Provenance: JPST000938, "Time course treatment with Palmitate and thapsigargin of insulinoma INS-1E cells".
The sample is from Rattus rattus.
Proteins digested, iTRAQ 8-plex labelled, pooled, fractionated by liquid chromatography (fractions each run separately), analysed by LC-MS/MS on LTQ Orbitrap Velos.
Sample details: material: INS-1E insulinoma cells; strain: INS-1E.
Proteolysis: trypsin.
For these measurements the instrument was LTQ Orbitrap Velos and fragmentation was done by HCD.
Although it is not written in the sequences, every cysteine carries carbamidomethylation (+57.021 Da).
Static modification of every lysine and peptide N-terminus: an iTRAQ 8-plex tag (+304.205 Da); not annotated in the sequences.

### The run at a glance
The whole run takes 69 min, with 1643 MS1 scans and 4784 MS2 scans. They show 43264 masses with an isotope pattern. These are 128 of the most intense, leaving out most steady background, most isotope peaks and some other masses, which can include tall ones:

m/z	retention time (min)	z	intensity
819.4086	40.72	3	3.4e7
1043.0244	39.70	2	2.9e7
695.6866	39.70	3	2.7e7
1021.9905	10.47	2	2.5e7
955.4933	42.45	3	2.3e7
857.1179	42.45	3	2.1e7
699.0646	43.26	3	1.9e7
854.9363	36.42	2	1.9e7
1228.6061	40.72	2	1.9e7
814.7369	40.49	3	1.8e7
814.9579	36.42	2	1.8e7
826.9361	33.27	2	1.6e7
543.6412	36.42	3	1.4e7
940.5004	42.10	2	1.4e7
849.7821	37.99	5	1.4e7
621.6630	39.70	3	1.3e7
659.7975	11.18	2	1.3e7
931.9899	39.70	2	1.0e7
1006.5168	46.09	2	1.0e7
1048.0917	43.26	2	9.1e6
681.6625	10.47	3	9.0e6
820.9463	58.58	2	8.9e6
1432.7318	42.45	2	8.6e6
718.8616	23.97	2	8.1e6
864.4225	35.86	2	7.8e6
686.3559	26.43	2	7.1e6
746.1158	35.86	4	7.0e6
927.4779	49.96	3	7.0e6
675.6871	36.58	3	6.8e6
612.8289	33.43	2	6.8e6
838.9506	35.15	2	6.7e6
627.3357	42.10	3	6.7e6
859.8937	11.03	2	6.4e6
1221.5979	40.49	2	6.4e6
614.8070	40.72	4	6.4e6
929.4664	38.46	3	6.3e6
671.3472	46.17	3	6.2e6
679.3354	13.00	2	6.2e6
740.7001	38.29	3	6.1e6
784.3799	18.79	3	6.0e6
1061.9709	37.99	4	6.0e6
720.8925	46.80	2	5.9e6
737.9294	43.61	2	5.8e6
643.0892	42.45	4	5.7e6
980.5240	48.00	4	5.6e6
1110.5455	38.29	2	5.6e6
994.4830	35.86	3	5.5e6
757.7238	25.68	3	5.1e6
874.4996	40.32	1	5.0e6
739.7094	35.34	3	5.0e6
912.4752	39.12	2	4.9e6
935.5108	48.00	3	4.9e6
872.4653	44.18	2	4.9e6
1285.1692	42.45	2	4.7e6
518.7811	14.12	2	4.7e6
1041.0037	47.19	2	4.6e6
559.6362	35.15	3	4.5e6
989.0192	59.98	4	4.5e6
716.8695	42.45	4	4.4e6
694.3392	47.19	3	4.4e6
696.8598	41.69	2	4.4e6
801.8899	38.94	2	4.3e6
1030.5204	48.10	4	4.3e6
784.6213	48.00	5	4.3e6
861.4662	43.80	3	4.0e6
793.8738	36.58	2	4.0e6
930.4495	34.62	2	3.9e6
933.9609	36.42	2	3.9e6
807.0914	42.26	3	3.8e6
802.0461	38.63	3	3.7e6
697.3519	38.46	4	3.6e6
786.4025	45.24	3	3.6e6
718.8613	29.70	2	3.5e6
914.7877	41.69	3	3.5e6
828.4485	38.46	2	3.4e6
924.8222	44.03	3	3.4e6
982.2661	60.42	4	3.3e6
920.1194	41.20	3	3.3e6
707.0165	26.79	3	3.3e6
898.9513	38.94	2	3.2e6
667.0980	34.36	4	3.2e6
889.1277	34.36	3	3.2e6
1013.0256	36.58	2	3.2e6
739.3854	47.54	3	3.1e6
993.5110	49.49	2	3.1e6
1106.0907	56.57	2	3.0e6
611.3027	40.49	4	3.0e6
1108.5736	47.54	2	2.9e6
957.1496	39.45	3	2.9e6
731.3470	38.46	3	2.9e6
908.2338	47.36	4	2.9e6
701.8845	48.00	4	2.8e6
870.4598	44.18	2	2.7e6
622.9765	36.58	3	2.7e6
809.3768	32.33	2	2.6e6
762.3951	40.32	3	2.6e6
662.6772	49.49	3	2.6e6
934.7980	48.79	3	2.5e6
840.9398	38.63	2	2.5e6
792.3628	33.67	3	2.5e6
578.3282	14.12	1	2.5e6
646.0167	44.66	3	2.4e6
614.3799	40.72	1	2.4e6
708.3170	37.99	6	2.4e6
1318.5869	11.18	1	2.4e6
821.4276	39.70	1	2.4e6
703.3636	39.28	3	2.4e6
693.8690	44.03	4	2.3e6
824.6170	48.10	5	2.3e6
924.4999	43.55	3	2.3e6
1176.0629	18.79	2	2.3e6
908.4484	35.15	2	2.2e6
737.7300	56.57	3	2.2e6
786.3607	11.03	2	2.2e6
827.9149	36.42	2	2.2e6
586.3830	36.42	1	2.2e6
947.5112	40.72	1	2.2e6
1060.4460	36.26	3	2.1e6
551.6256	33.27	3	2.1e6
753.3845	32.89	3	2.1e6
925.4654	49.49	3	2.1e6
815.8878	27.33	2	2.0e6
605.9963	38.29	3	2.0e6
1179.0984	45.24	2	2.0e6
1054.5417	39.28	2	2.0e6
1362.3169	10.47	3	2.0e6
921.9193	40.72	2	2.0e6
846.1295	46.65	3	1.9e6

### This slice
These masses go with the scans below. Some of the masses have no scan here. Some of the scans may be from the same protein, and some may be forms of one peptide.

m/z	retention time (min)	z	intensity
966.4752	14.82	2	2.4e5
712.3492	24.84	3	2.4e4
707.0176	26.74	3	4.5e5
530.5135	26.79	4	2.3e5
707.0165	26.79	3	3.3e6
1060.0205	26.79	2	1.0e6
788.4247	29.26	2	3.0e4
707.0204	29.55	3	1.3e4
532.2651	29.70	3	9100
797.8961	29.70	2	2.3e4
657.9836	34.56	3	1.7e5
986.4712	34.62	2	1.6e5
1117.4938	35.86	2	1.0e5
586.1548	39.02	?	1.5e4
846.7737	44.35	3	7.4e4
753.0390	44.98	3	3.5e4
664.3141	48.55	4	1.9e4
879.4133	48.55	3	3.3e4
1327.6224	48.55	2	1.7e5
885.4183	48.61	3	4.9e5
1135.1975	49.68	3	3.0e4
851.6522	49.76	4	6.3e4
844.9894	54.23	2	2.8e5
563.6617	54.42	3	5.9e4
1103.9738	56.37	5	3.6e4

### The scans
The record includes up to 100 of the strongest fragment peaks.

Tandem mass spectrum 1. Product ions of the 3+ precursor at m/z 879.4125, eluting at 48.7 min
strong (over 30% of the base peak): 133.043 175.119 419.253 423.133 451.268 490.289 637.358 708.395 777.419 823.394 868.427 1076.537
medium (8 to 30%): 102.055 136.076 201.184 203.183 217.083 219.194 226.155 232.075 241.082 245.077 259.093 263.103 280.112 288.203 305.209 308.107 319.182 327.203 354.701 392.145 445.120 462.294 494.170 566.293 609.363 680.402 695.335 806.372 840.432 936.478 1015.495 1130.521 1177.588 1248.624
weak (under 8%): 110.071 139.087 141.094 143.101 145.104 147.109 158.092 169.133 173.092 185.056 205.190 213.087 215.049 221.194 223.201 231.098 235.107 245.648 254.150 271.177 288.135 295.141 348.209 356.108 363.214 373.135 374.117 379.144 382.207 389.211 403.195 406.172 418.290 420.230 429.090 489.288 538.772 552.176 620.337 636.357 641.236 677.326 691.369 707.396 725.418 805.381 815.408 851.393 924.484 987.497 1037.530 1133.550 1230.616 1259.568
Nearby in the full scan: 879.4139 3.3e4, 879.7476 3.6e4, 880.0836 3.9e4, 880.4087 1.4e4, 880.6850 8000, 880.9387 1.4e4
Fragment assignments:
- y1 +R, 175.119
- y2 +L, 288.203
- y3 +Y, 451.268
- y4 +D, 566.293
- y5 +E, 695.335
- y6 +Q, 823.394
- y7 +I, 936.478
- y9 +GT(-h2o), 1076.537
- y9++, 538.772
- y10 +T, 1177.588
- y11 +A, 1248.624
- b1 +N, 419.253
- b2 +A, 490.289
- b3 +F, 637.358
- b4 +A, 708.395
- b5 +C, 868.427
- b6 +F, 1015.495
- b7 +D, 1130.521
- b8 +E, 1259.568
- y1-NH3, 158.092
- y2-NH3, 271.177
- y5-H2O, 677.326
- y6-H2O, 805.381
- y6-NH3, 806.372
- y6-H2O++, 403.195
- y11-H2O, 1230.616
- b3-NH3, 620.337
- b4-NH3, 691.369
- b5-NH3, 851.393
- a2, 462.294
- a3, 609.363
- a4, 680.402
- a5, 840.432
- a6, 987.497
- internal-AT, 173.092
- internal-DE-CO, 217.083
- internal-EE-CO, 231.098
- internal-AC, 232.075
- internal-FD-CO, 235.107
- internal-EE-H2O, 241.082
- internal-DE, 245.077
- internal-GT(-h2o)I, 254.150
- internal-EE, 259.093
- internal-FD, 263.103
- internal-CF-CO, 280.112
- internal-CF, 308.107
- internal-DEE-H2O, 356.108
- internal-QED, 373.135
- internal-DEE, 374.117
- internal-FAC, 379.144
- internal-GT(-h2o)IQ, 382.207
- internal-FDE, 392.145
- internal-CFD, 423.133
- internal-ACFD, 494.170
- internal-CFDE, 552.176
- imm(E), 102.055
- imm(C(cam)), 133.043
- imm(Y), 136.076
- intact tag, 305.209
Top candidate: NAFACFDEEATGT(-h2o)IQEDYLR, probability 0.65 or NAFACFDEEAT(-h2o)GTIQEDYLR, probability 0.20 or something else, probability 0.15
Source protein: Myosin regulatory light chain 12B (Myl12b, P18666, Rattus norvegicus), if the peptide is right

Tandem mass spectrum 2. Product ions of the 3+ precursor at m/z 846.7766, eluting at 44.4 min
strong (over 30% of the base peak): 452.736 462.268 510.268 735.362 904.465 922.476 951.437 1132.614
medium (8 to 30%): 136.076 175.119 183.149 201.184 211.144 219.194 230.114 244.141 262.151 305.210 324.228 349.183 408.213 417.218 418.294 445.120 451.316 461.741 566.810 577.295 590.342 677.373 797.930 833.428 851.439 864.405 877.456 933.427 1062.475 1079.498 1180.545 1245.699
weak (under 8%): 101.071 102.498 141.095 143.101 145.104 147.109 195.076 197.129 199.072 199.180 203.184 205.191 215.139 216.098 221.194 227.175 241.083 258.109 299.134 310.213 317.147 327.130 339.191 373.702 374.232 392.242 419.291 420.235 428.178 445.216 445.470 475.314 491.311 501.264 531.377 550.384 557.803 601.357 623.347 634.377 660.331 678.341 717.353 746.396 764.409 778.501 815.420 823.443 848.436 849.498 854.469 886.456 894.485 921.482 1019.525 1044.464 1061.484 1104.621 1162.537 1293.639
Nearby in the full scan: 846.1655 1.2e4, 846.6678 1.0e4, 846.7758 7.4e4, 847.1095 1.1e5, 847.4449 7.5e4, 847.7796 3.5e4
Fragment assignments:
- y1 +R, 175.119
- y2 +S, 262.151
- y3 +S, 349.183
- y4 +L, 462.268
- y5 +D, 577.295
- y6 +T, 678.341
- y7 +G, 735.362
- y8 +E, 864.405
- y9 +S, 951.437
- y10 +Q, 1079.498
- y11 +T, 1180.545
- y12 +L, 1293.639
- b1 +L, 418.294
- b2 +G, 475.314
- b3 +D, 590.342
- b4 +S, 677.373
- b5 +S, 764.409
- b6 +S, 851.439
- b7 +A, 922.476
- b8 +P, 1019.525
- b9 +L, 1132.614
- b10 +L, 1245.699
- y2-H2O, 244.141
- y6-H2O, 660.331
- y7-H2O, 717.353
- y9-H2O, 933.427
- y10-H2O, 1061.484
- y10-NH3, 1062.475
- y11-H2O, 1162.537
- b5-H2O, 746.396
- b6-H2O, 833.428
- b7-H2O, 904.465
- a6, 823.443
- a7, 894.485
- a9, 1104.621
- internal-PL-CO, 183.149
- internal-LT-H2O, 197.129
- internal-LL-CO, 199.180
- internal-PL, 211.144
- internal-LT, 215.139
- internal-QS, 216.098
- internal-LL, 227.175
- internal-TQ, 230.114
- internal-TQS-H2O, 299.134
- internal-TQS, 317.147
- internal-PLL, 324.228
- imm(Q), 101.071
- intact tag, 305.210
- b1 13C, 419.291
Top candidate: LGDSSSAPLLLTQSEGTDLSSR, probability 0.99
Source protein: A-kinase anchor protein 10, mitochondrial (Akap10, A0A8I6ABZ8, Rattus norvegicus)

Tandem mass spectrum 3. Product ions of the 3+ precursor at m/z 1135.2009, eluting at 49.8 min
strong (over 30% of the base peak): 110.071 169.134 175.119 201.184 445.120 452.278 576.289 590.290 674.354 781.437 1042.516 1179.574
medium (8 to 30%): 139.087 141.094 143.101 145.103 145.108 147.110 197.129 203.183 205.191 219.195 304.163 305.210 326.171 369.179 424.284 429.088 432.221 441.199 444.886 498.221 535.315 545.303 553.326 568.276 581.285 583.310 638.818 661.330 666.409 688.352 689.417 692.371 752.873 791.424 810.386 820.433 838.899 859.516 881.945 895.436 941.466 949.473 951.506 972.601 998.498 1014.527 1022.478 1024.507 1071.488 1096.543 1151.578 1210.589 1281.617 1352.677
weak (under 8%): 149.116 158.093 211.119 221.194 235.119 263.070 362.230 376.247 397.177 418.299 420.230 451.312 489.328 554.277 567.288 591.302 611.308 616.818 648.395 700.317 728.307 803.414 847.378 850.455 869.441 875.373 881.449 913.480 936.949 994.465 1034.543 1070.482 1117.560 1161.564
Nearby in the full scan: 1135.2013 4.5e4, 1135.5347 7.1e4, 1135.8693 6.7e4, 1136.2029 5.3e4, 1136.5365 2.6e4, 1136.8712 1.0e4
Fragment assignments:
- y1 +R, 175.119
- y2 +E, 304.163
- y3 +Q, 432.221
- y4 +L, 545.303
- y5 +F, 692.371
- y6 +Q, 820.433
- y7 +E, 949.473
- y8 +F, 1096.543
- y9 +N, 1210.589
- y10 +A, 1281.617
- y11 +A, 1352.677
- b1 +F, 452.278
- b2 +T, 553.326
- b3 +L, 666.409
- b4 +D, 781.437
- b5 +C, 941.466
- b6 +T, 1042.516
- b7 +H, 1179.574
- b7++, 590.290
- b8++ +P, 638.818
- b9++ +V, 688.352
- b10++ +E, 752.873
- b11++ +D, 810.386
- b12++ +G, 838.899
- b13++ +I, 895.436
- y1-NH3, 158.093
- y5-H2O, 674.354
- y6-NH3, 803.414
- b2-H2O, 535.315
- b3-H2O, 648.395
- b6-H2O, 1024.507
- b7-H2O, 1161.564
- b7-H2O++, 581.285
- a1, 424.284
- a5, 913.480
- a6, 1014.527
- a7, 1151.578
- internal-PV-CO, 169.134
- internal-PV, 197.129
- internal-HP, 235.119
- internal-M(ox)D, 263.070
- internal-PVE, 326.171
- internal-PVED, 441.199
- internal-PVEDG, 498.221
- internal-PVEDGI, 611.308
- imm(H), 110.071
- intact tag, 305.210
Top candidate: FTLDCTHPVEDGIM(ox)DAANFEQFLQER, probability 0.99
Source protein: Large ribosomal subunit protein eL22 (Rpl22, P47198, Rattus norvegicus)

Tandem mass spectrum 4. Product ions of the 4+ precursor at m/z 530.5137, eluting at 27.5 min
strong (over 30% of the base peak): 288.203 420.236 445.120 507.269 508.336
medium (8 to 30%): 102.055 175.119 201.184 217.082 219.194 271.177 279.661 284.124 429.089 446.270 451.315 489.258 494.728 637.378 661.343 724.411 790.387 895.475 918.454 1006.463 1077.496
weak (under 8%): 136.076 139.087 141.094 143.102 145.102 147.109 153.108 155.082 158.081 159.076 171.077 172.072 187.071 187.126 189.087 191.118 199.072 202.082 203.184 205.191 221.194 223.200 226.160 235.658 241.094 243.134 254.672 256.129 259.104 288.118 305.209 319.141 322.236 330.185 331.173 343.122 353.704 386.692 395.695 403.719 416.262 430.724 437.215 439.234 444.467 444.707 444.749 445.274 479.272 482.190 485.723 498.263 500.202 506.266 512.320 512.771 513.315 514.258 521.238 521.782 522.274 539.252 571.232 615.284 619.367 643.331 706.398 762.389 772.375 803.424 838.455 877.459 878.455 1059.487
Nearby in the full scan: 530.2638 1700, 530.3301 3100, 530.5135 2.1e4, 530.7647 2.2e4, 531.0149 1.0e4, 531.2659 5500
Fragment assignments:
- y1 +K, 451.315
- y1++, 226.160
- y2 +G, 508.336
- y2++, 254.672
- y3 +E, 637.378
- y4 +S, 724.411
- y5 +N, 838.455
- y6 +G, 895.475
- y7++ +F, 521.782
- b1 +D, 420.236
- b2 +S, 507.269
- b4 +PG, 661.343
- b5 +E, 790.387
- b7 +TD, 1006.463
- b8 +A, 1077.496
- y3-H2O, 619.367
- y4-H2O, 706.398
- y4-H2O++, 353.704
- y6-H2O, 877.459
- y6-NH3, 878.455
- y6-H2O++, 439.234
- y7-H2O++, 512.771
- b2-H2O, 489.258
- b4-H2O, 643.331
- b5-H2O, 772.375
- b8-H2O, 1059.487
- a2, 479.272
- a5, 762.389
- internal-PG, 155.082
- internal-GE-CO, 159.076
- internal-GN, 172.072
- internal-GE, 187.071
- internal-TD-CO, 189.087
- internal-TD-H2O, 199.072
- internal-NS, 202.082
- internal-TD, 217.082
- internal-GNS-H2O, 241.094
- internal-GNS, 259.104
- internal-PGE, 284.124
- internal-GET, 288.118
- internal-FGN, 319.141
- internal-PGETD, 500.202
- internal-PGETDA, 571.232
- imm(E), 102.055
- intact tag, 305.209
Top candidate: DSPGETDAFGNSEGK, probability 0.99
Source protein: Glutaminase kidney isoform, mitochondrial (Gls, P13264, Rattus norvegicus)

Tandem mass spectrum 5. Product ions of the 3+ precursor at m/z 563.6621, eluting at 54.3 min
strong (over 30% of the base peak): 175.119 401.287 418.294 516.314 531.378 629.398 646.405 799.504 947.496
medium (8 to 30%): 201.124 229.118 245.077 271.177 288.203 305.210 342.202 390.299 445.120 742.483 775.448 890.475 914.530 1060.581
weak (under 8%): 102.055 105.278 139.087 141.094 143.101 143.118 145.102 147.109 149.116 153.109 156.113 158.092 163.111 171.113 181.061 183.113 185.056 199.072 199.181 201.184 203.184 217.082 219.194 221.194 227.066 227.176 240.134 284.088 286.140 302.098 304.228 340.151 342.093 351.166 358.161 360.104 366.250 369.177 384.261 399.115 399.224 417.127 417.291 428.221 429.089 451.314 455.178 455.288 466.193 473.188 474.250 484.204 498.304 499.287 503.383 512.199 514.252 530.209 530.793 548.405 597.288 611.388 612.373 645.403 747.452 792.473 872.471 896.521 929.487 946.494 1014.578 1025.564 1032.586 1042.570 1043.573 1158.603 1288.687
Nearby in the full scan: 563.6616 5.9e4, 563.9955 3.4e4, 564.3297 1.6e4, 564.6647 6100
Fragment assignments:
- y1 +R, 175.119
- y2 +I, 288.203
- y3 +L, 401.287
- y4 +D, 516.314
- y5 +L, 629.398
- y6 +L, 742.483
- y7 +G, 799.504
- y8 +D, 914.530
- y9 +E, 1043.573
- y10 +D, 1158.603
- b1 +I, 418.294
- b2 +L, 531.378
- b3 +D, 646.405
- b4 +E, 775.448
- b5 +D, 890.475
- b6 +G, 947.496
- b7 +L, 1060.581
- b9 +LD, 1288.687
- y1-NH3, 158.092
- y2-NH3, 271.177
- y3-NH3, 384.261
- y4-H2O, 498.304
- y4-NH3, 499.287
- y5-H2O, 611.388
- y5-NH3, 612.373
- y8-H2O, 896.521
- y9-H2O, 1025.564
- b5-H2O, 872.471
- b6-H2O, 929.487
- b7-H2O, 1042.570
- a1, 390.299
- a2, 503.383
- a4, 747.452
- a7, 1032.586
- internal-GL-CO, 143.118
- internal-GL, 171.113
- internal-LL-CO, 199.181
- internal-LD-CO, 201.124
- internal-DE-CO, 217.082
- internal-DE-H2O, 227.066
- internal-LL, 227.176
- internal-LD, 229.118
- internal-DE, 245.077
- internal-EDG-H2O, 284.088
- internal-DGL, 286.140
- internal-EDG, 302.098
- internal-LDE-H2O, 340.151
- internal-DED-H2O, 342.093
- internal-LLD, 342.202
- internal-LDE, 358.161
- internal-DED, 360.104
- internal-DGLL, 399.224
- internal-DEDG, 417.127
- internal-LLDL, 455.288
- internal-LDED, 473.188
- imm(E), 102.055
- intact tag, 305.210
Top candidate: ILDEDGLLDLIR, probability 0.99
Source protein: Replication factor C subunit 1 (Rfc1, A6JDF1, Rattus norvegicus)

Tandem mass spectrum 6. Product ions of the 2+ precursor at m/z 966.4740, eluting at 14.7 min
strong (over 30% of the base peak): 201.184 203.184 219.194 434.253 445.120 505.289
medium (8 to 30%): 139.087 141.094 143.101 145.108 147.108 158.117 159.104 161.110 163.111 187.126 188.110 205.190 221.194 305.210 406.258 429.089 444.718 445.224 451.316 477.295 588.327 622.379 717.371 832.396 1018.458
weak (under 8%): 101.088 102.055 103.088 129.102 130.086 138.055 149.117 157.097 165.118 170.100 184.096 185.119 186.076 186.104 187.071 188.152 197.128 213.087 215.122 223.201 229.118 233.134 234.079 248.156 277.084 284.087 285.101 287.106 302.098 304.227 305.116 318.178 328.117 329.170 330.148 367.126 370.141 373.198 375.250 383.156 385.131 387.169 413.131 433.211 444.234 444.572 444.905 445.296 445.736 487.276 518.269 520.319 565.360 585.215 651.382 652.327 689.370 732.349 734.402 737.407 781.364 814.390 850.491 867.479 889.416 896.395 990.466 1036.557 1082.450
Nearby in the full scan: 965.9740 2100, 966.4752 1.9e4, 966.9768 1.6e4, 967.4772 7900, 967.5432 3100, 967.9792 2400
Fragment assignments:
- y1 +K, 451.316
- y2 +N, 565.360
- y3 +G, 622.379
- y4 +D, 737.407
- y5 +I, 850.491
- y7 +GE, 1036.557
- b1 +E, 434.253
- b2 +A, 505.289
- b3 +M(ox), 652.327
- b4 +E, 781.364
- b5 +D, 896.395
- b7 +GE, 1082.450
- b2-H2O, 487.276
- b3-CH4SO, 588.327
- b4-CH4SO, 717.371
- b5-CH4SO, 832.396
- b6-CH4SO, 889.416
- b7-CH4SO, 1018.458
- a1, 406.258
- a2, 477.295
- internal-EDG-H2O, 284.087
- internal-EDG, 302.098
- imm(E), 102.055
- intact tag, 305.210
Top candidate: EAM(ox)EDGEIDGNK, probability 0.99
Source protein: Nucleolin (Ncl, P13383, Rattus norvegicus)

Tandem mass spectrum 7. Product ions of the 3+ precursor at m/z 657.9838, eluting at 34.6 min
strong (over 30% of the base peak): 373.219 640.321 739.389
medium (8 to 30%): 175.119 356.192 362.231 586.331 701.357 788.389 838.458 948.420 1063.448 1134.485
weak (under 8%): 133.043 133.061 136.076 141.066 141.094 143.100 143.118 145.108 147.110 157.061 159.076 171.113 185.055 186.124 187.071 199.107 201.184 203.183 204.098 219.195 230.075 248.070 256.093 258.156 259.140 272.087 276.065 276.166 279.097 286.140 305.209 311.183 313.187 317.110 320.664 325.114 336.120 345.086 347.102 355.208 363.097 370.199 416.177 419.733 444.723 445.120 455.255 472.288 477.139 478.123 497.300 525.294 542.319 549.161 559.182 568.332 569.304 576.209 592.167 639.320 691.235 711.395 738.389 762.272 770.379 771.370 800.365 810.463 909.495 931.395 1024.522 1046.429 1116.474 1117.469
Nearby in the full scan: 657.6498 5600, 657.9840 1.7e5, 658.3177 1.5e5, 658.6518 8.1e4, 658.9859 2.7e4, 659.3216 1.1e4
Fragment assignments:
- y1 +R, 175.119
- y2 +T, 276.166
- y3 +P, 373.219
- y4 +V, 472.288
- y5 +N, 586.331
- y6 +D, 701.357
- y7 +S, 788.389
- y8 +C, 948.420
- y9 +D, 1063.448
- y10 +A, 1134.485
- b1 +G, 362.231
- b2 +Y, 525.294
- b3 +D, 640.321
- b4 +V, 739.389
- b5 +V, 838.458
- b6 +A, 909.495
- b7 +D, 1024.522
- y2-H2O, 258.156
- y2-NH3, 259.140
- y3-H2O, 355.208
- y3-NH3, 356.192
- y5-NH3, 569.304
- y7-H2O, 770.379
- y7-NH3, 771.370
- y8-NH3, 931.395
- y9-NH3, 1046.429
- y10-H2O, 1116.474
- a2, 497.300
- a4, 711.395
- a5, 810.463
- internal-VA-CO, 143.118
- internal-AD-CO, 159.076
- internal-VA, 171.113
- internal-AD, 187.071
- internal-PT, 199.107
- internal-DN, 230.075
- internal-CS, 248.070
- internal-DC, 276.065
- internal-YD, 279.097
- internal-VAD, 286.140
- internal-SDN, 317.110
- internal-DCS-H2O, 345.086
- internal-ADC, 347.102
- internal-DCS, 363.097
- internal-SDNV, 416.177
- internal-CSDN, 477.139
- internal-DCSD, 478.123
- imm(C(cam)), 133.043
- imm(Y), 136.076
- intact tag, 305.209
- y10-H2O 13C, 1117.469
Top candidate: GYDVVADCSDNVPTR, probability 0.99
Source protein: Adenylyltransferase and sulfurtransferase MOCS3 (Mocs3, A0ABK0L1R3, Rattus norvegicus)

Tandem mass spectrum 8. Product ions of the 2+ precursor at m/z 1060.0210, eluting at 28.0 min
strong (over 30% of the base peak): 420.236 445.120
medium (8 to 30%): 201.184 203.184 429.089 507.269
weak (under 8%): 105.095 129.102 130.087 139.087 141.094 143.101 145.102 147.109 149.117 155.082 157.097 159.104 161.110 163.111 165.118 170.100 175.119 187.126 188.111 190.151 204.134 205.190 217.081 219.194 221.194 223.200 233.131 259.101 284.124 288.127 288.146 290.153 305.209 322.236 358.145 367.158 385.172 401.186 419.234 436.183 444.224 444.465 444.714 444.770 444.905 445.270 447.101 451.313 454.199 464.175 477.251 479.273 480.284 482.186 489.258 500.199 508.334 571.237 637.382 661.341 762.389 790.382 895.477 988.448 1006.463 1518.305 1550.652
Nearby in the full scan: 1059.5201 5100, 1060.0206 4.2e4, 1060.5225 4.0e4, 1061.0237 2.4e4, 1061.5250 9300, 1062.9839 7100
Same neutral mass as scan 4, in a different charge state and at about the same time. The peaks in common include that scan's b2, b4, b5, b7, y1, y2, y3 and y6.
Fragment assignments:
- y1 +K, 451.313
- y2 +G, 508.334
- y3 +E, 637.382
- y6 +GNS, 895.477
- b1 +D, 420.236
- b2 +S, 507.269
- b4 +PG, 661.341
- b5 +E, 790.382
- b7 +TD, 1006.463
- b2-H2O, 489.258
- b7-H2O, 988.448
- a2, 479.273
- a5, 762.389
- internal-GNS, 259.101
- internal-PGE, 284.124
- internal-PGET, 385.172
- internal-PGETD, 500.199
- internal-PGETDA, 571.237
- intact tag, 305.209
- a2 13C, 480.284
Top candidate: DSPGETDAFGNSEGK, probability 0.99
Source protein: Glutaminase kidney isoform, mitochondrial (Gls, P13264, Rattus norvegicus)

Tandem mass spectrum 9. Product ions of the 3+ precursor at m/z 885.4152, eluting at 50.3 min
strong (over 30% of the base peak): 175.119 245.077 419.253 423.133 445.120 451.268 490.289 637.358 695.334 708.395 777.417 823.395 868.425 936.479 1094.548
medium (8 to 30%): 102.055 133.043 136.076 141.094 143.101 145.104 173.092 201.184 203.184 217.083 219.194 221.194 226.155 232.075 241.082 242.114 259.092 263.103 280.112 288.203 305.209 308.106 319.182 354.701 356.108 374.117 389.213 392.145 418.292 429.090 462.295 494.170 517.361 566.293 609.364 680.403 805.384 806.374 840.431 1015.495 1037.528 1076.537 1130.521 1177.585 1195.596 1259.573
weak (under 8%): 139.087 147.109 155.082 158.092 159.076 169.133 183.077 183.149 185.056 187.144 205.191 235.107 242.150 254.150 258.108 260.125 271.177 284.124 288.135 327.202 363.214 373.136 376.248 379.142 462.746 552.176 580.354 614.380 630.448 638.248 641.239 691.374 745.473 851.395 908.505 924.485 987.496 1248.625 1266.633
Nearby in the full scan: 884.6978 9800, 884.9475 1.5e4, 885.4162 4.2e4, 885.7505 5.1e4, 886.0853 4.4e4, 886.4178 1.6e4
Fragment assignments:
- y1 +R, 175.119
- y2 +L, 288.203
- y3 +Y, 451.268
- y4 +D, 566.293
- y5 +E, 695.334
- y6 +Q, 823.395
- y7 +I, 936.479
- y8 +T, 1037.528
- y9 +G, 1094.548
- y10 +T, 1195.596
- y11 +A, 1266.633
- b1 +N, 419.253
- b2 +A, 490.289
- b3 +F, 637.358
- b4 +A, 708.395
- b5 +C, 868.425
- b6 +F, 1015.495
- b7 +D, 1130.521
- b8 +E, 1259.573
- y1-NH3, 158.092
- y2-NH3, 271.177
- y6-H2O, 805.384
- y6-NH3, 806.374
- y9-H2O, 1076.537
- y10-H2O, 1177.585
- y11-H2O, 1248.625
- b4-NH3, 691.374
- b5-NH3, 851.395
- a2, 462.295
- a3, 609.364
- a4, 680.403
- a5, 840.431
- a6, 987.496
- internal-AT-H2O, 155.082
- internal-TG, 159.076
- internal-AT, 173.092
- internal-DE-CO, 217.083
- internal-AC, 232.075
- internal-FD-CO, 235.107
- internal-EE-H2O, 241.082
- internal-TGT-H2O, 242.114
- internal-IQ, 242.150
- internal-DE, 245.077
- internal-QE, 258.108
- internal-EE, 259.092
- internal-TGT, 260.125
- internal-FD, 263.103
- internal-CF-CO, 280.112
- internal-CF, 308.106
- internal-DEE-H2O, 356.108
- internal-QED, 373.136
- internal-DEE, 374.117
- internal-FAC, 379.142
- internal-FDE, 392.145
- internal-CFD, 423.133
- internal-ACFD, 494.170
- internal-CFDE, 552.176
- imm(E), 102.055
- imm(C(cam)), 133.043
- imm(Y), 136.076
- intact tag, 305.209
Top candidate: NAFACFDEEATGTIQEDYLR, probability 0.99
Source protein: Myosin regulatory light chain 12B (Myl12b, P18666, Rattus norvegicus)

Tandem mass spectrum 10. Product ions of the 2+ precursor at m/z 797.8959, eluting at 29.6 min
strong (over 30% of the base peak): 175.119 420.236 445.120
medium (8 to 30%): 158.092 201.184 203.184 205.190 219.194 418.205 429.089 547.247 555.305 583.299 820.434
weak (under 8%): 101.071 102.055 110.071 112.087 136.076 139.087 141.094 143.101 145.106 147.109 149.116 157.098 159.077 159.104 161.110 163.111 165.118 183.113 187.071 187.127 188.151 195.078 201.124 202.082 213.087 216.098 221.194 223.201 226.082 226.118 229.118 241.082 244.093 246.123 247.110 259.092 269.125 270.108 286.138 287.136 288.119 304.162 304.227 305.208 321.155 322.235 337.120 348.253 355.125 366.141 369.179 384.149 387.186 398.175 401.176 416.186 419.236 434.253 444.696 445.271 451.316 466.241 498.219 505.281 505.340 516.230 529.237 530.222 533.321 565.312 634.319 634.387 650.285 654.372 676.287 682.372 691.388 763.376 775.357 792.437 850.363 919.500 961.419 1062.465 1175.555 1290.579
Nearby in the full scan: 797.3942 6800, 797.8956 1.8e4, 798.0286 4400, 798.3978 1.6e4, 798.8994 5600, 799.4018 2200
Fragment assignments:
- y1 +R, 175.119
- y2 +E, 304.162
- y3 +N, 418.205
- y4 +E, 547.247
- y5 +E, 676.287
- y6 +V, 775.357
- y8 +GE, 961.419
- y9 +T, 1062.465
- y10 +L, 1175.555
- b1 +D, 420.236
- b2 +L, 533.321
- b4 +TG, 691.388
- b5 +E, 820.434
- b6 +V, 919.500
- y1-NH3, 158.092
- y2-NH3, 287.136
- y3-NH3, 401.176
- y4-H2O, 529.237
- y4-NH3, 530.222
- a5, 792.437
- internal-TGE-H2O, 270.108
- internal-GEV, 286.138
- internal-TGE, 288.119
- internal-TGEV, 387.186
- imm(E), 102.055
- imm(R-NH3), 112.087
- intact tag, 305.208
Top candidate: DLTGEVEENER, probability 0.99
Source protein: Synergin gamma (Synrg, Q9JKC9, Rattus norvegicus)

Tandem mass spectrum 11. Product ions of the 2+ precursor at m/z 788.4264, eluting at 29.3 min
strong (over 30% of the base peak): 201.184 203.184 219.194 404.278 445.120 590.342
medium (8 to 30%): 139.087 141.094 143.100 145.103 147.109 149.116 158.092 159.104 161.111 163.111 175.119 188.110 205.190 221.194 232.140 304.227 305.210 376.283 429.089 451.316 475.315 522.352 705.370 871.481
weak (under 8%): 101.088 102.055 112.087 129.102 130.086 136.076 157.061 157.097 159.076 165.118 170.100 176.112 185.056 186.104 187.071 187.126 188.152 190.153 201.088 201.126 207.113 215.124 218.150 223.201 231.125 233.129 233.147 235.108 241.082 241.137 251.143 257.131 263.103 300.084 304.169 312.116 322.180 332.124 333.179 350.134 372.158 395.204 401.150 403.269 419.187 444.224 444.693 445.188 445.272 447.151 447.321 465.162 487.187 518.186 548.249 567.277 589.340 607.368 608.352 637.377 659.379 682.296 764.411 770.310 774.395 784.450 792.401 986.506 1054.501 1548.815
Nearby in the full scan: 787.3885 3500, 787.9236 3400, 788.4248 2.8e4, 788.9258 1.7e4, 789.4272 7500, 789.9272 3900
Fragment assignments:
- y1 +K, 451.316
- y2 +A, 522.352
- y3 +D, 637.377
- y4 +F, 784.450
- y5 +S, 871.481
- y6 +N(deam), 986.506
- b1 +V, 404.278
- b2 +A, 475.315
- b3 +D, 590.342
- b4 +N(deam), 705.370
- b5 +S, 792.401
- b7 +FD, 1054.501
- b5-H2O, 774.395
- a1, 376.283
- a2, 447.321
- a5, 764.411
- internal-N(deam)SF-H2O, 332.124
- internal-N(deam)SF, 350.134
- internal-DN(deam)SF, 465.162
- intact tag, 305.210
Top candidate: VADN(deam)SFDAK, probability 0.99
Source protein: Nucleolar and coiled-body phosphoprotein 1 (Nolc1, P41777, Rattus norvegicus)

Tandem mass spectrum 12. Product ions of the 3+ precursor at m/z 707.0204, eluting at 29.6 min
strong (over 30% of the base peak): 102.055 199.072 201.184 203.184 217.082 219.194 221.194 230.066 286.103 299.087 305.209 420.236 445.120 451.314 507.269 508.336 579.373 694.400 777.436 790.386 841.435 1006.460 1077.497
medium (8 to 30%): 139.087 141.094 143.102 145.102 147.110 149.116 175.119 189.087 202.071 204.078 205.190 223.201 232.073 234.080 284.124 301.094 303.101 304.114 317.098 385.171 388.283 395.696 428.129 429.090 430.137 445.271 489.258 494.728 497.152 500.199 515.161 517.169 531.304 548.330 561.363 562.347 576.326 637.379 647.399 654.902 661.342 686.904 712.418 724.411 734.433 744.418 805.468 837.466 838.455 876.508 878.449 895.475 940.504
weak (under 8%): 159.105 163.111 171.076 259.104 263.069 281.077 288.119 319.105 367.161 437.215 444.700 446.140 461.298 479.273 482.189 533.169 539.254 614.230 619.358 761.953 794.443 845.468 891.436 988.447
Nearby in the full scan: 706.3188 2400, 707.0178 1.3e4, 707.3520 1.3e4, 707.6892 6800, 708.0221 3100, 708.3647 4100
The same neutral mass as scan 8, in a different charge state, but 2 min later. Shared peaks include scan 8's b2, b4, b5, b7, y1, y2, y3 and y6.
Fragment assignments:
- y1 +K, 451.314
- y2 +G, 508.336
- y3 +E, 637.379
- y4 +S, 724.411
- y5 +N, 838.455
- y6 +G, 895.475
- b1 +D, 420.236
- b2 +S, 507.269
- b4 +PG, 661.342
- b5 +E, 790.386
- b6 +T, 891.436
- b7 +D, 1006.460
- b8 +A, 1077.497
- y6-NH3, 878.449
- b2-H2O, 489.258
- b7-H2O, 988.447
- a2, 479.273
- a3, 576.326
- internal-GNS, 259.104
- internal-PGE, 284.124
- internal-GET, 288.119
- internal-PGET, 385.171
- internal-PGETD, 500.199
- imm(E), 102.055
- intact tag, 305.209
Top candidate: DSPGETDAFGNSEGK, probability 0.99
Source protein: Glutaminase kidney isoform, mitochondrial (Gls, P13264, Rattus norvegicus)

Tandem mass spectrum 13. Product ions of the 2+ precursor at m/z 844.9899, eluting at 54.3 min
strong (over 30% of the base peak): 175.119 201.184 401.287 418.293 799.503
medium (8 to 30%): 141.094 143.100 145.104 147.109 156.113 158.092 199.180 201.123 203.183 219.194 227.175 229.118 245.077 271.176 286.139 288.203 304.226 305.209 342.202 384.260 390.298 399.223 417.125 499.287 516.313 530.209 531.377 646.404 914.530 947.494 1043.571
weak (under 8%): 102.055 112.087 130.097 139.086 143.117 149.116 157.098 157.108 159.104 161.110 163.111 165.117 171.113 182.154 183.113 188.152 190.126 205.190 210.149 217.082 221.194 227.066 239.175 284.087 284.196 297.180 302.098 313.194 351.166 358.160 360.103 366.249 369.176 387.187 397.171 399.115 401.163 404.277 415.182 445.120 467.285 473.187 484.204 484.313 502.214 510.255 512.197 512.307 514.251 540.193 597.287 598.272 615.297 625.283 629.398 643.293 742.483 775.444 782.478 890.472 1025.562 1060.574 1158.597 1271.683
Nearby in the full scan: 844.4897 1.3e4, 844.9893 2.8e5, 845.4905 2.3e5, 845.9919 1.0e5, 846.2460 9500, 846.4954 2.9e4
Same neutral mass as scan 5, at another charge and at about the same time. Shared peaks include scan 5's y3, y4, y5, y6, y7, y8, y9 and y10.
Fragment assignments:
- y1 +R, 175.119
- y2 +I, 288.203
- y3 +L, 401.287
- y4 +D, 516.313
- y5 +L, 629.398
- y6 +L, 742.483
- y7 +G, 799.503
- y8 +D, 914.530
- y9 +E, 1043.571
- y10 +D, 1158.597
- y11 +L, 1271.683
- b1 +I, 418.293
- b2 +L, 531.377
- b3 +D, 646.404
- b4 +E, 775.444
- b5 +D, 890.472
- b6 +G, 947.494
- b7 +L, 1060.574
- y1-H2O, 157.108
- y1-NH3, 158.092
- y2-NH3, 271.176
- y3-NH3, 384.260
- y4-NH3, 499.287
- y7-NH3, 782.478
- y9-H2O, 1025.562
- a1, 390.298
- internal-GL-CO, 143.117
- internal-GL, 171.113
- internal-LL-CO, 199.180
- internal-LD-CO, 201.123
- internal-DE-CO, 217.082
- internal-DE-H2O, 227.066
- internal-LL, 227.175
- internal-LD, 229.118
- internal-DE, 245.077
- internal-EDG-H2O, 284.087
- internal-GLL, 284.196
- internal-DGL, 286.139
- internal-EDG, 302.098
- internal-LLD, 342.202
- internal-LDE, 358.160
- internal-DED, 360.103
- internal-DGLL, 399.223
- internal-EDGL, 415.182
- internal-DEDG, 417.125
- internal-LDED, 473.187
- imm(E), 102.055
- imm(R-NH3), 112.087
- intact tag, 305.209
Top candidate: ILDEDGLLDLIR, probability 0.99
Source protein: Replication factor C subunit 1 (Rfc1, A6JDF1, Rattus norvegicus)

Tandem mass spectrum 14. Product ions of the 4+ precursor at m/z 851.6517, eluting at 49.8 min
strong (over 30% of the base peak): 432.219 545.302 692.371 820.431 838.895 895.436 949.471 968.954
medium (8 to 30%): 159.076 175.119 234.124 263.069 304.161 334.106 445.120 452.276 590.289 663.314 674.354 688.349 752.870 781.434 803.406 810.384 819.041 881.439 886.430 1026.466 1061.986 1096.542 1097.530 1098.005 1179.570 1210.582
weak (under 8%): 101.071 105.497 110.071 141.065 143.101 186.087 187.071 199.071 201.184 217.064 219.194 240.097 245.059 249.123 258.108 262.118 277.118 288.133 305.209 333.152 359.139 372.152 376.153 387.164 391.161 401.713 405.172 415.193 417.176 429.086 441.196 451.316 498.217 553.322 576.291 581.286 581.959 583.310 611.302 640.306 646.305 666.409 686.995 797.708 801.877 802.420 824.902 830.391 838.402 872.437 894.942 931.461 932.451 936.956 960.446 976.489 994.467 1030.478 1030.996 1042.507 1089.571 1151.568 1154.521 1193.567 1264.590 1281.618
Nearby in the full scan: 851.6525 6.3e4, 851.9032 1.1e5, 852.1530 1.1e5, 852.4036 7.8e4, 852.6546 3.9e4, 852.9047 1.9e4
Same neutral mass as scan 3, at another charge and at about the same time. Shared peaks include that scan's y3, y4, y5, y6, y7, y8, y9 and y10.
Fragment assignments:
- y1 +R, 175.119
- y2 +E, 304.161
- y3 +Q, 432.219
- y4 +L, 545.302
- y5 +F, 692.371
- y6 +Q, 820.431
- y7 +E, 949.471
- y8 +F, 1096.542
- y9 +N, 1210.582
- y10 +A, 1281.618
- b1 +F, 452.276
- b2 +T, 553.322
- b3 +L, 666.409
- b4 +D, 781.434
- b6 +CT, 1042.507
- b7 +H, 1179.570
- b7++, 590.289
- b9++ +PV, 688.349
- b10++ +E, 752.870
- b11++ +D, 810.384
- b12++ +G, 838.895
- b13++ +I, 895.436
- b14++ +M(ox), 968.954
- b15++ +D, 1026.466
- b16++ +A, 1061.986
- b18++ +AN, 1154.521
- y3-NH3, 415.193
- y5-H2O, 674.354
- y6-H2O, 802.420
- y6-NH3, 803.406
- y6-H2O++, 401.713
- y7-H2O, 931.461
- y7-NH3, 932.451
- y9-NH3, 1193.567
- y10-NH3, 1264.590
- b7-H2O++, 581.286
- b13-H2O++, 886.430
- a7, 1151.568
- internal-DA-CO, 159.076
- internal-AN, 186.087
- internal-DA, 187.071
- internal-NF-CO, 234.124
- internal-EQ-H2O, 240.097
- internal-FE-CO, 249.123
- internal-EQ, 258.108
- internal-NF, 262.118
- internal-M(ox)D, 263.069
- internal-FE, 277.118
- internal-ANF, 333.152
- internal-M(ox)DA, 334.106
- internal-DAAN, 372.152
- internal-IM(ox)D, 376.153
- internal-FEQ-H2O, 387.164
- internal-NFE, 391.161
- internal-FEQ, 405.172
- internal-PVED, 441.196
- internal-PVEDG, 498.217
- internal-PVEDGI, 611.302
- imm(Q), 101.071
- imm(H), 110.071
- intact tag, 305.209
- y8 13C, 1097.530
Top candidate: FTLDCTHPVEDGIM(ox)DAANFEQFLQER, probability 0.99
Source protein: Large ribosomal subunit protein eL22 (Rpl22, P47198, Rattus norvegicus)

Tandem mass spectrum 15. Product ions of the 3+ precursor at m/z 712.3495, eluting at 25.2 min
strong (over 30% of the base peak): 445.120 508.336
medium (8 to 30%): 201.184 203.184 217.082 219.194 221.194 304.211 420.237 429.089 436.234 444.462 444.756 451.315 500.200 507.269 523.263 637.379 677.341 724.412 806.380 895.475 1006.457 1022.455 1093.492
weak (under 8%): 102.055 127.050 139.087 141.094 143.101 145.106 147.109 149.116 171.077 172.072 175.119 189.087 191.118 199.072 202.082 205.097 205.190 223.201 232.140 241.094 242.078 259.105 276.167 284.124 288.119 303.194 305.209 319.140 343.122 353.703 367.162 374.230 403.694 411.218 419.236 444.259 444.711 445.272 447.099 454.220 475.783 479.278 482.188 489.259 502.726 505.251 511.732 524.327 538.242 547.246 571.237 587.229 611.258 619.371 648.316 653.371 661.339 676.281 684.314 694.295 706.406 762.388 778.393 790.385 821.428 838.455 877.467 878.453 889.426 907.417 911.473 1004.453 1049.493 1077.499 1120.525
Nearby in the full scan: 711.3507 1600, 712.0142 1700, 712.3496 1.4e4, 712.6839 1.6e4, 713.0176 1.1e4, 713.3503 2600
Compared with scan 12, this peptide measures about 15.99 Da heavier. Recurring here: that scan's b1, b2, y1, y2, y3, y4, y5 and y6. Shifted by that mass: scan 12's b4 to 677.341, b5 to 806.380, b6 to 907.417, b7 to 1022.455, b8 to 1093.492.
Fragment assignments:
- y1 +K, 451.315
- y2 +G, 508.336
- y3 +E, 637.379
- y4 +S, 724.412
- y5 +N, 838.455
- y6 +G, 895.475
- b1 +D, 420.237
- b2 +S, 507.269
- b4 +P(ox)G, 677.341
- b5 +E, 806.380
- b6 +T, 907.417
- b7 +D, 1022.455
- b8 +A, 1093.492
- y3-H2O, 619.371
- y4-H2O, 706.406
- y4-H2O++, 353.703
- y5-NH3, 821.428
- y5-NH3++, 411.218
- y6-H2O, 877.467
- y6-NH3, 878.453
- b2-H2O, 489.259
- b6-H2O, 889.426
- b7-H2O, 1004.453
- a2, 479.278
- a5, 778.393
- internal-GNS-H2O, 241.094
- internal-GNS, 259.105
- internal-GET, 288.119
- internal-FGN, 319.140
- internal-P(ox)GETDA, 587.229
- imm(E), 102.055
- intact tag, 305.209
Top candidate: DSP(ox)GETDAFGNSEGK, probability 0.70 or something else, probability 0.30
Source protein: Glutaminase kidney isoform, mitochondrial (Gls, P13264, Rattus norvegicus), if the peptide is right

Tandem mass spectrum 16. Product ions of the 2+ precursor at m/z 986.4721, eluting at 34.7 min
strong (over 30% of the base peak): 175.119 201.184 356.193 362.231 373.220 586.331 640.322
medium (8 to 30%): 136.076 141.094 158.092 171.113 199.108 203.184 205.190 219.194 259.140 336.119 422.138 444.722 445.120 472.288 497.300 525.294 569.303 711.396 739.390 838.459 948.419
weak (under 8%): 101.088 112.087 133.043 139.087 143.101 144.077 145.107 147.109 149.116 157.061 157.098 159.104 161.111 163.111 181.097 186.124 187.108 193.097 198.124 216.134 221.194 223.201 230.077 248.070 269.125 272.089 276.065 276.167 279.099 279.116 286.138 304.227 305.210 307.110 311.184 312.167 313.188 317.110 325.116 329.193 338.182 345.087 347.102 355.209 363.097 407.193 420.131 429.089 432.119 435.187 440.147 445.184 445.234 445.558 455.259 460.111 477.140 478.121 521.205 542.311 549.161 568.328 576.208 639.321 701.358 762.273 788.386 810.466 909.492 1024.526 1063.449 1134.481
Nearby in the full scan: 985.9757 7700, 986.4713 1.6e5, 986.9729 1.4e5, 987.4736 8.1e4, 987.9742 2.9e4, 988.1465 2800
The same neutral mass as scan 7, in a different charge state and at about the same time. Shared peaks include that scan's y3, y4, y5, y6, y7, y8, y9 and y10.
Fragment assignments:
- y1 +R, 175.119
- y2 +T, 276.167
- y3 +P, 373.220
- y4 +V, 472.288
- y5 +N, 586.331
- y6 +D, 701.358
- y7 +S, 788.386
- y8 +C, 948.419
- y9 +D, 1063.449
- y10 +A, 1134.481
- b1 +G, 362.231
- b2 +Y, 525.294
- b3 +D, 640.322
- b4 +V, 739.390
- b5 +V, 838.459
- b6 +A, 909.492
- b7 +D, 1024.526
- y1-NH3, 158.092
- y2-NH3, 259.140
- y3-H2O, 355.209
- y3-NH3, 356.193
- y4-NH3, 455.259
- y5-H2O, 568.328
- y5-NH3, 569.303
- a2, 497.300
- a4, 711.396
- a5, 810.466
- internal-VA, 171.113
- internal-PT-H2O, 181.097
- internal-PT, 199.108
- internal-DN, 230.077
- internal-CS, 248.070
- internal-DC, 276.065
- internal-YD, 279.099
- internal-VAD, 286.138
- internal-SDN, 317.110
- internal-DCS-H2O, 345.087
- internal-ADC, 347.102
- internal-DCS, 363.097
- internal-CSDN, 477.140
- internal-DCSD, 478.121
- imm(R-NH3), 112.087
- imm(C(cam)), 133.043
- imm(Y), 136.076
- intact tag, 305.210
Top candidate: GYDVVADCSDNVPTR, probability 0.99
Source protein: Adenylyltransferase and sulfurtransferase MOCS3 (Mocs3, A0ABK0L1R3, Rattus norvegicus)

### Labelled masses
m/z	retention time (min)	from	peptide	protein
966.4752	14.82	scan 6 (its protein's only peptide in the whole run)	EAM(ox)EDGEIDGNK	Ncl (rests on one peptide)
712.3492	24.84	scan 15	DSP(ox)GETDAFGNSEGK (uncertain)	Gls, if the peptide is right
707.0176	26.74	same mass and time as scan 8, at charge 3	DSPGETDAFGNSEGK	Gls
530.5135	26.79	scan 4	DSPGETDAFGNSEGK	Gls
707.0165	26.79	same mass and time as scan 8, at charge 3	DSPGETDAFGNSEGK	Gls
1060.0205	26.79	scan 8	DSPGETDAFGNSEGK	Gls
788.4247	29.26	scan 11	VADN(deam)SFDAK	Nolc1
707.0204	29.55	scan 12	DSPGETDAFGNSEGK	Gls
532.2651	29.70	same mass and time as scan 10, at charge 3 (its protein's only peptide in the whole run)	DLTGEVEENER	Synrg (rests on one peptide)
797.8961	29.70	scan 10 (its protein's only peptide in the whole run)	DLTGEVEENER	Synrg (rests on one peptide)
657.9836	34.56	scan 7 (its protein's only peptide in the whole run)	GYDVVADCSDNVPTR	Mocs3 (rests on one peptide)
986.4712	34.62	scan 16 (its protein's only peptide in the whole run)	GYDVVADCSDNVPTR	Mocs3 (rests on one peptide)
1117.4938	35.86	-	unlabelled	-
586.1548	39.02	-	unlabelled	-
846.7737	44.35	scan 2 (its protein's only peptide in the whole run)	LGDSSSAPLLLTQSEGTDLSSR	Akap10 (rests on one peptide)
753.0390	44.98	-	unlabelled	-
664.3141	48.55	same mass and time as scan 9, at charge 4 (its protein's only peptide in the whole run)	NAFACFDEEATGTIQEDYLR	Myl12b (rests on one peptide)
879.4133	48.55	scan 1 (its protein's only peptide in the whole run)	NAFACFDEEATGT(-h2o)IQEDYLR (uncertain)	Myl12b, if the peptide is right (rests on one peptide)
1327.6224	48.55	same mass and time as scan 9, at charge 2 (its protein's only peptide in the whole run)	NAFACFDEEATGTIQEDYLR	Myl12b (rests on one peptide)
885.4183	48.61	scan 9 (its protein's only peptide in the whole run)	NAFACFDEEATGTIQEDYLR	Myl12b (rests on one peptide)
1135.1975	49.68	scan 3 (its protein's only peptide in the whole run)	FTLDCTHPVEDGIM(ox)DAANFEQFLQER	Rpl22 (rests on one peptide)
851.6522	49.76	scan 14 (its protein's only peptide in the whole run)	FTLDCTHPVEDGIM(ox)DAANFEQFLQER	Rpl22 (rests on one peptide)
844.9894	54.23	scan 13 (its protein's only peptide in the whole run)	ILDEDGLLDLIR	Rfc1 (rests on one peptide)
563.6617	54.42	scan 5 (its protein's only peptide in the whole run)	ILDEDGLLDLIR	Rfc1 (rests on one peptide)
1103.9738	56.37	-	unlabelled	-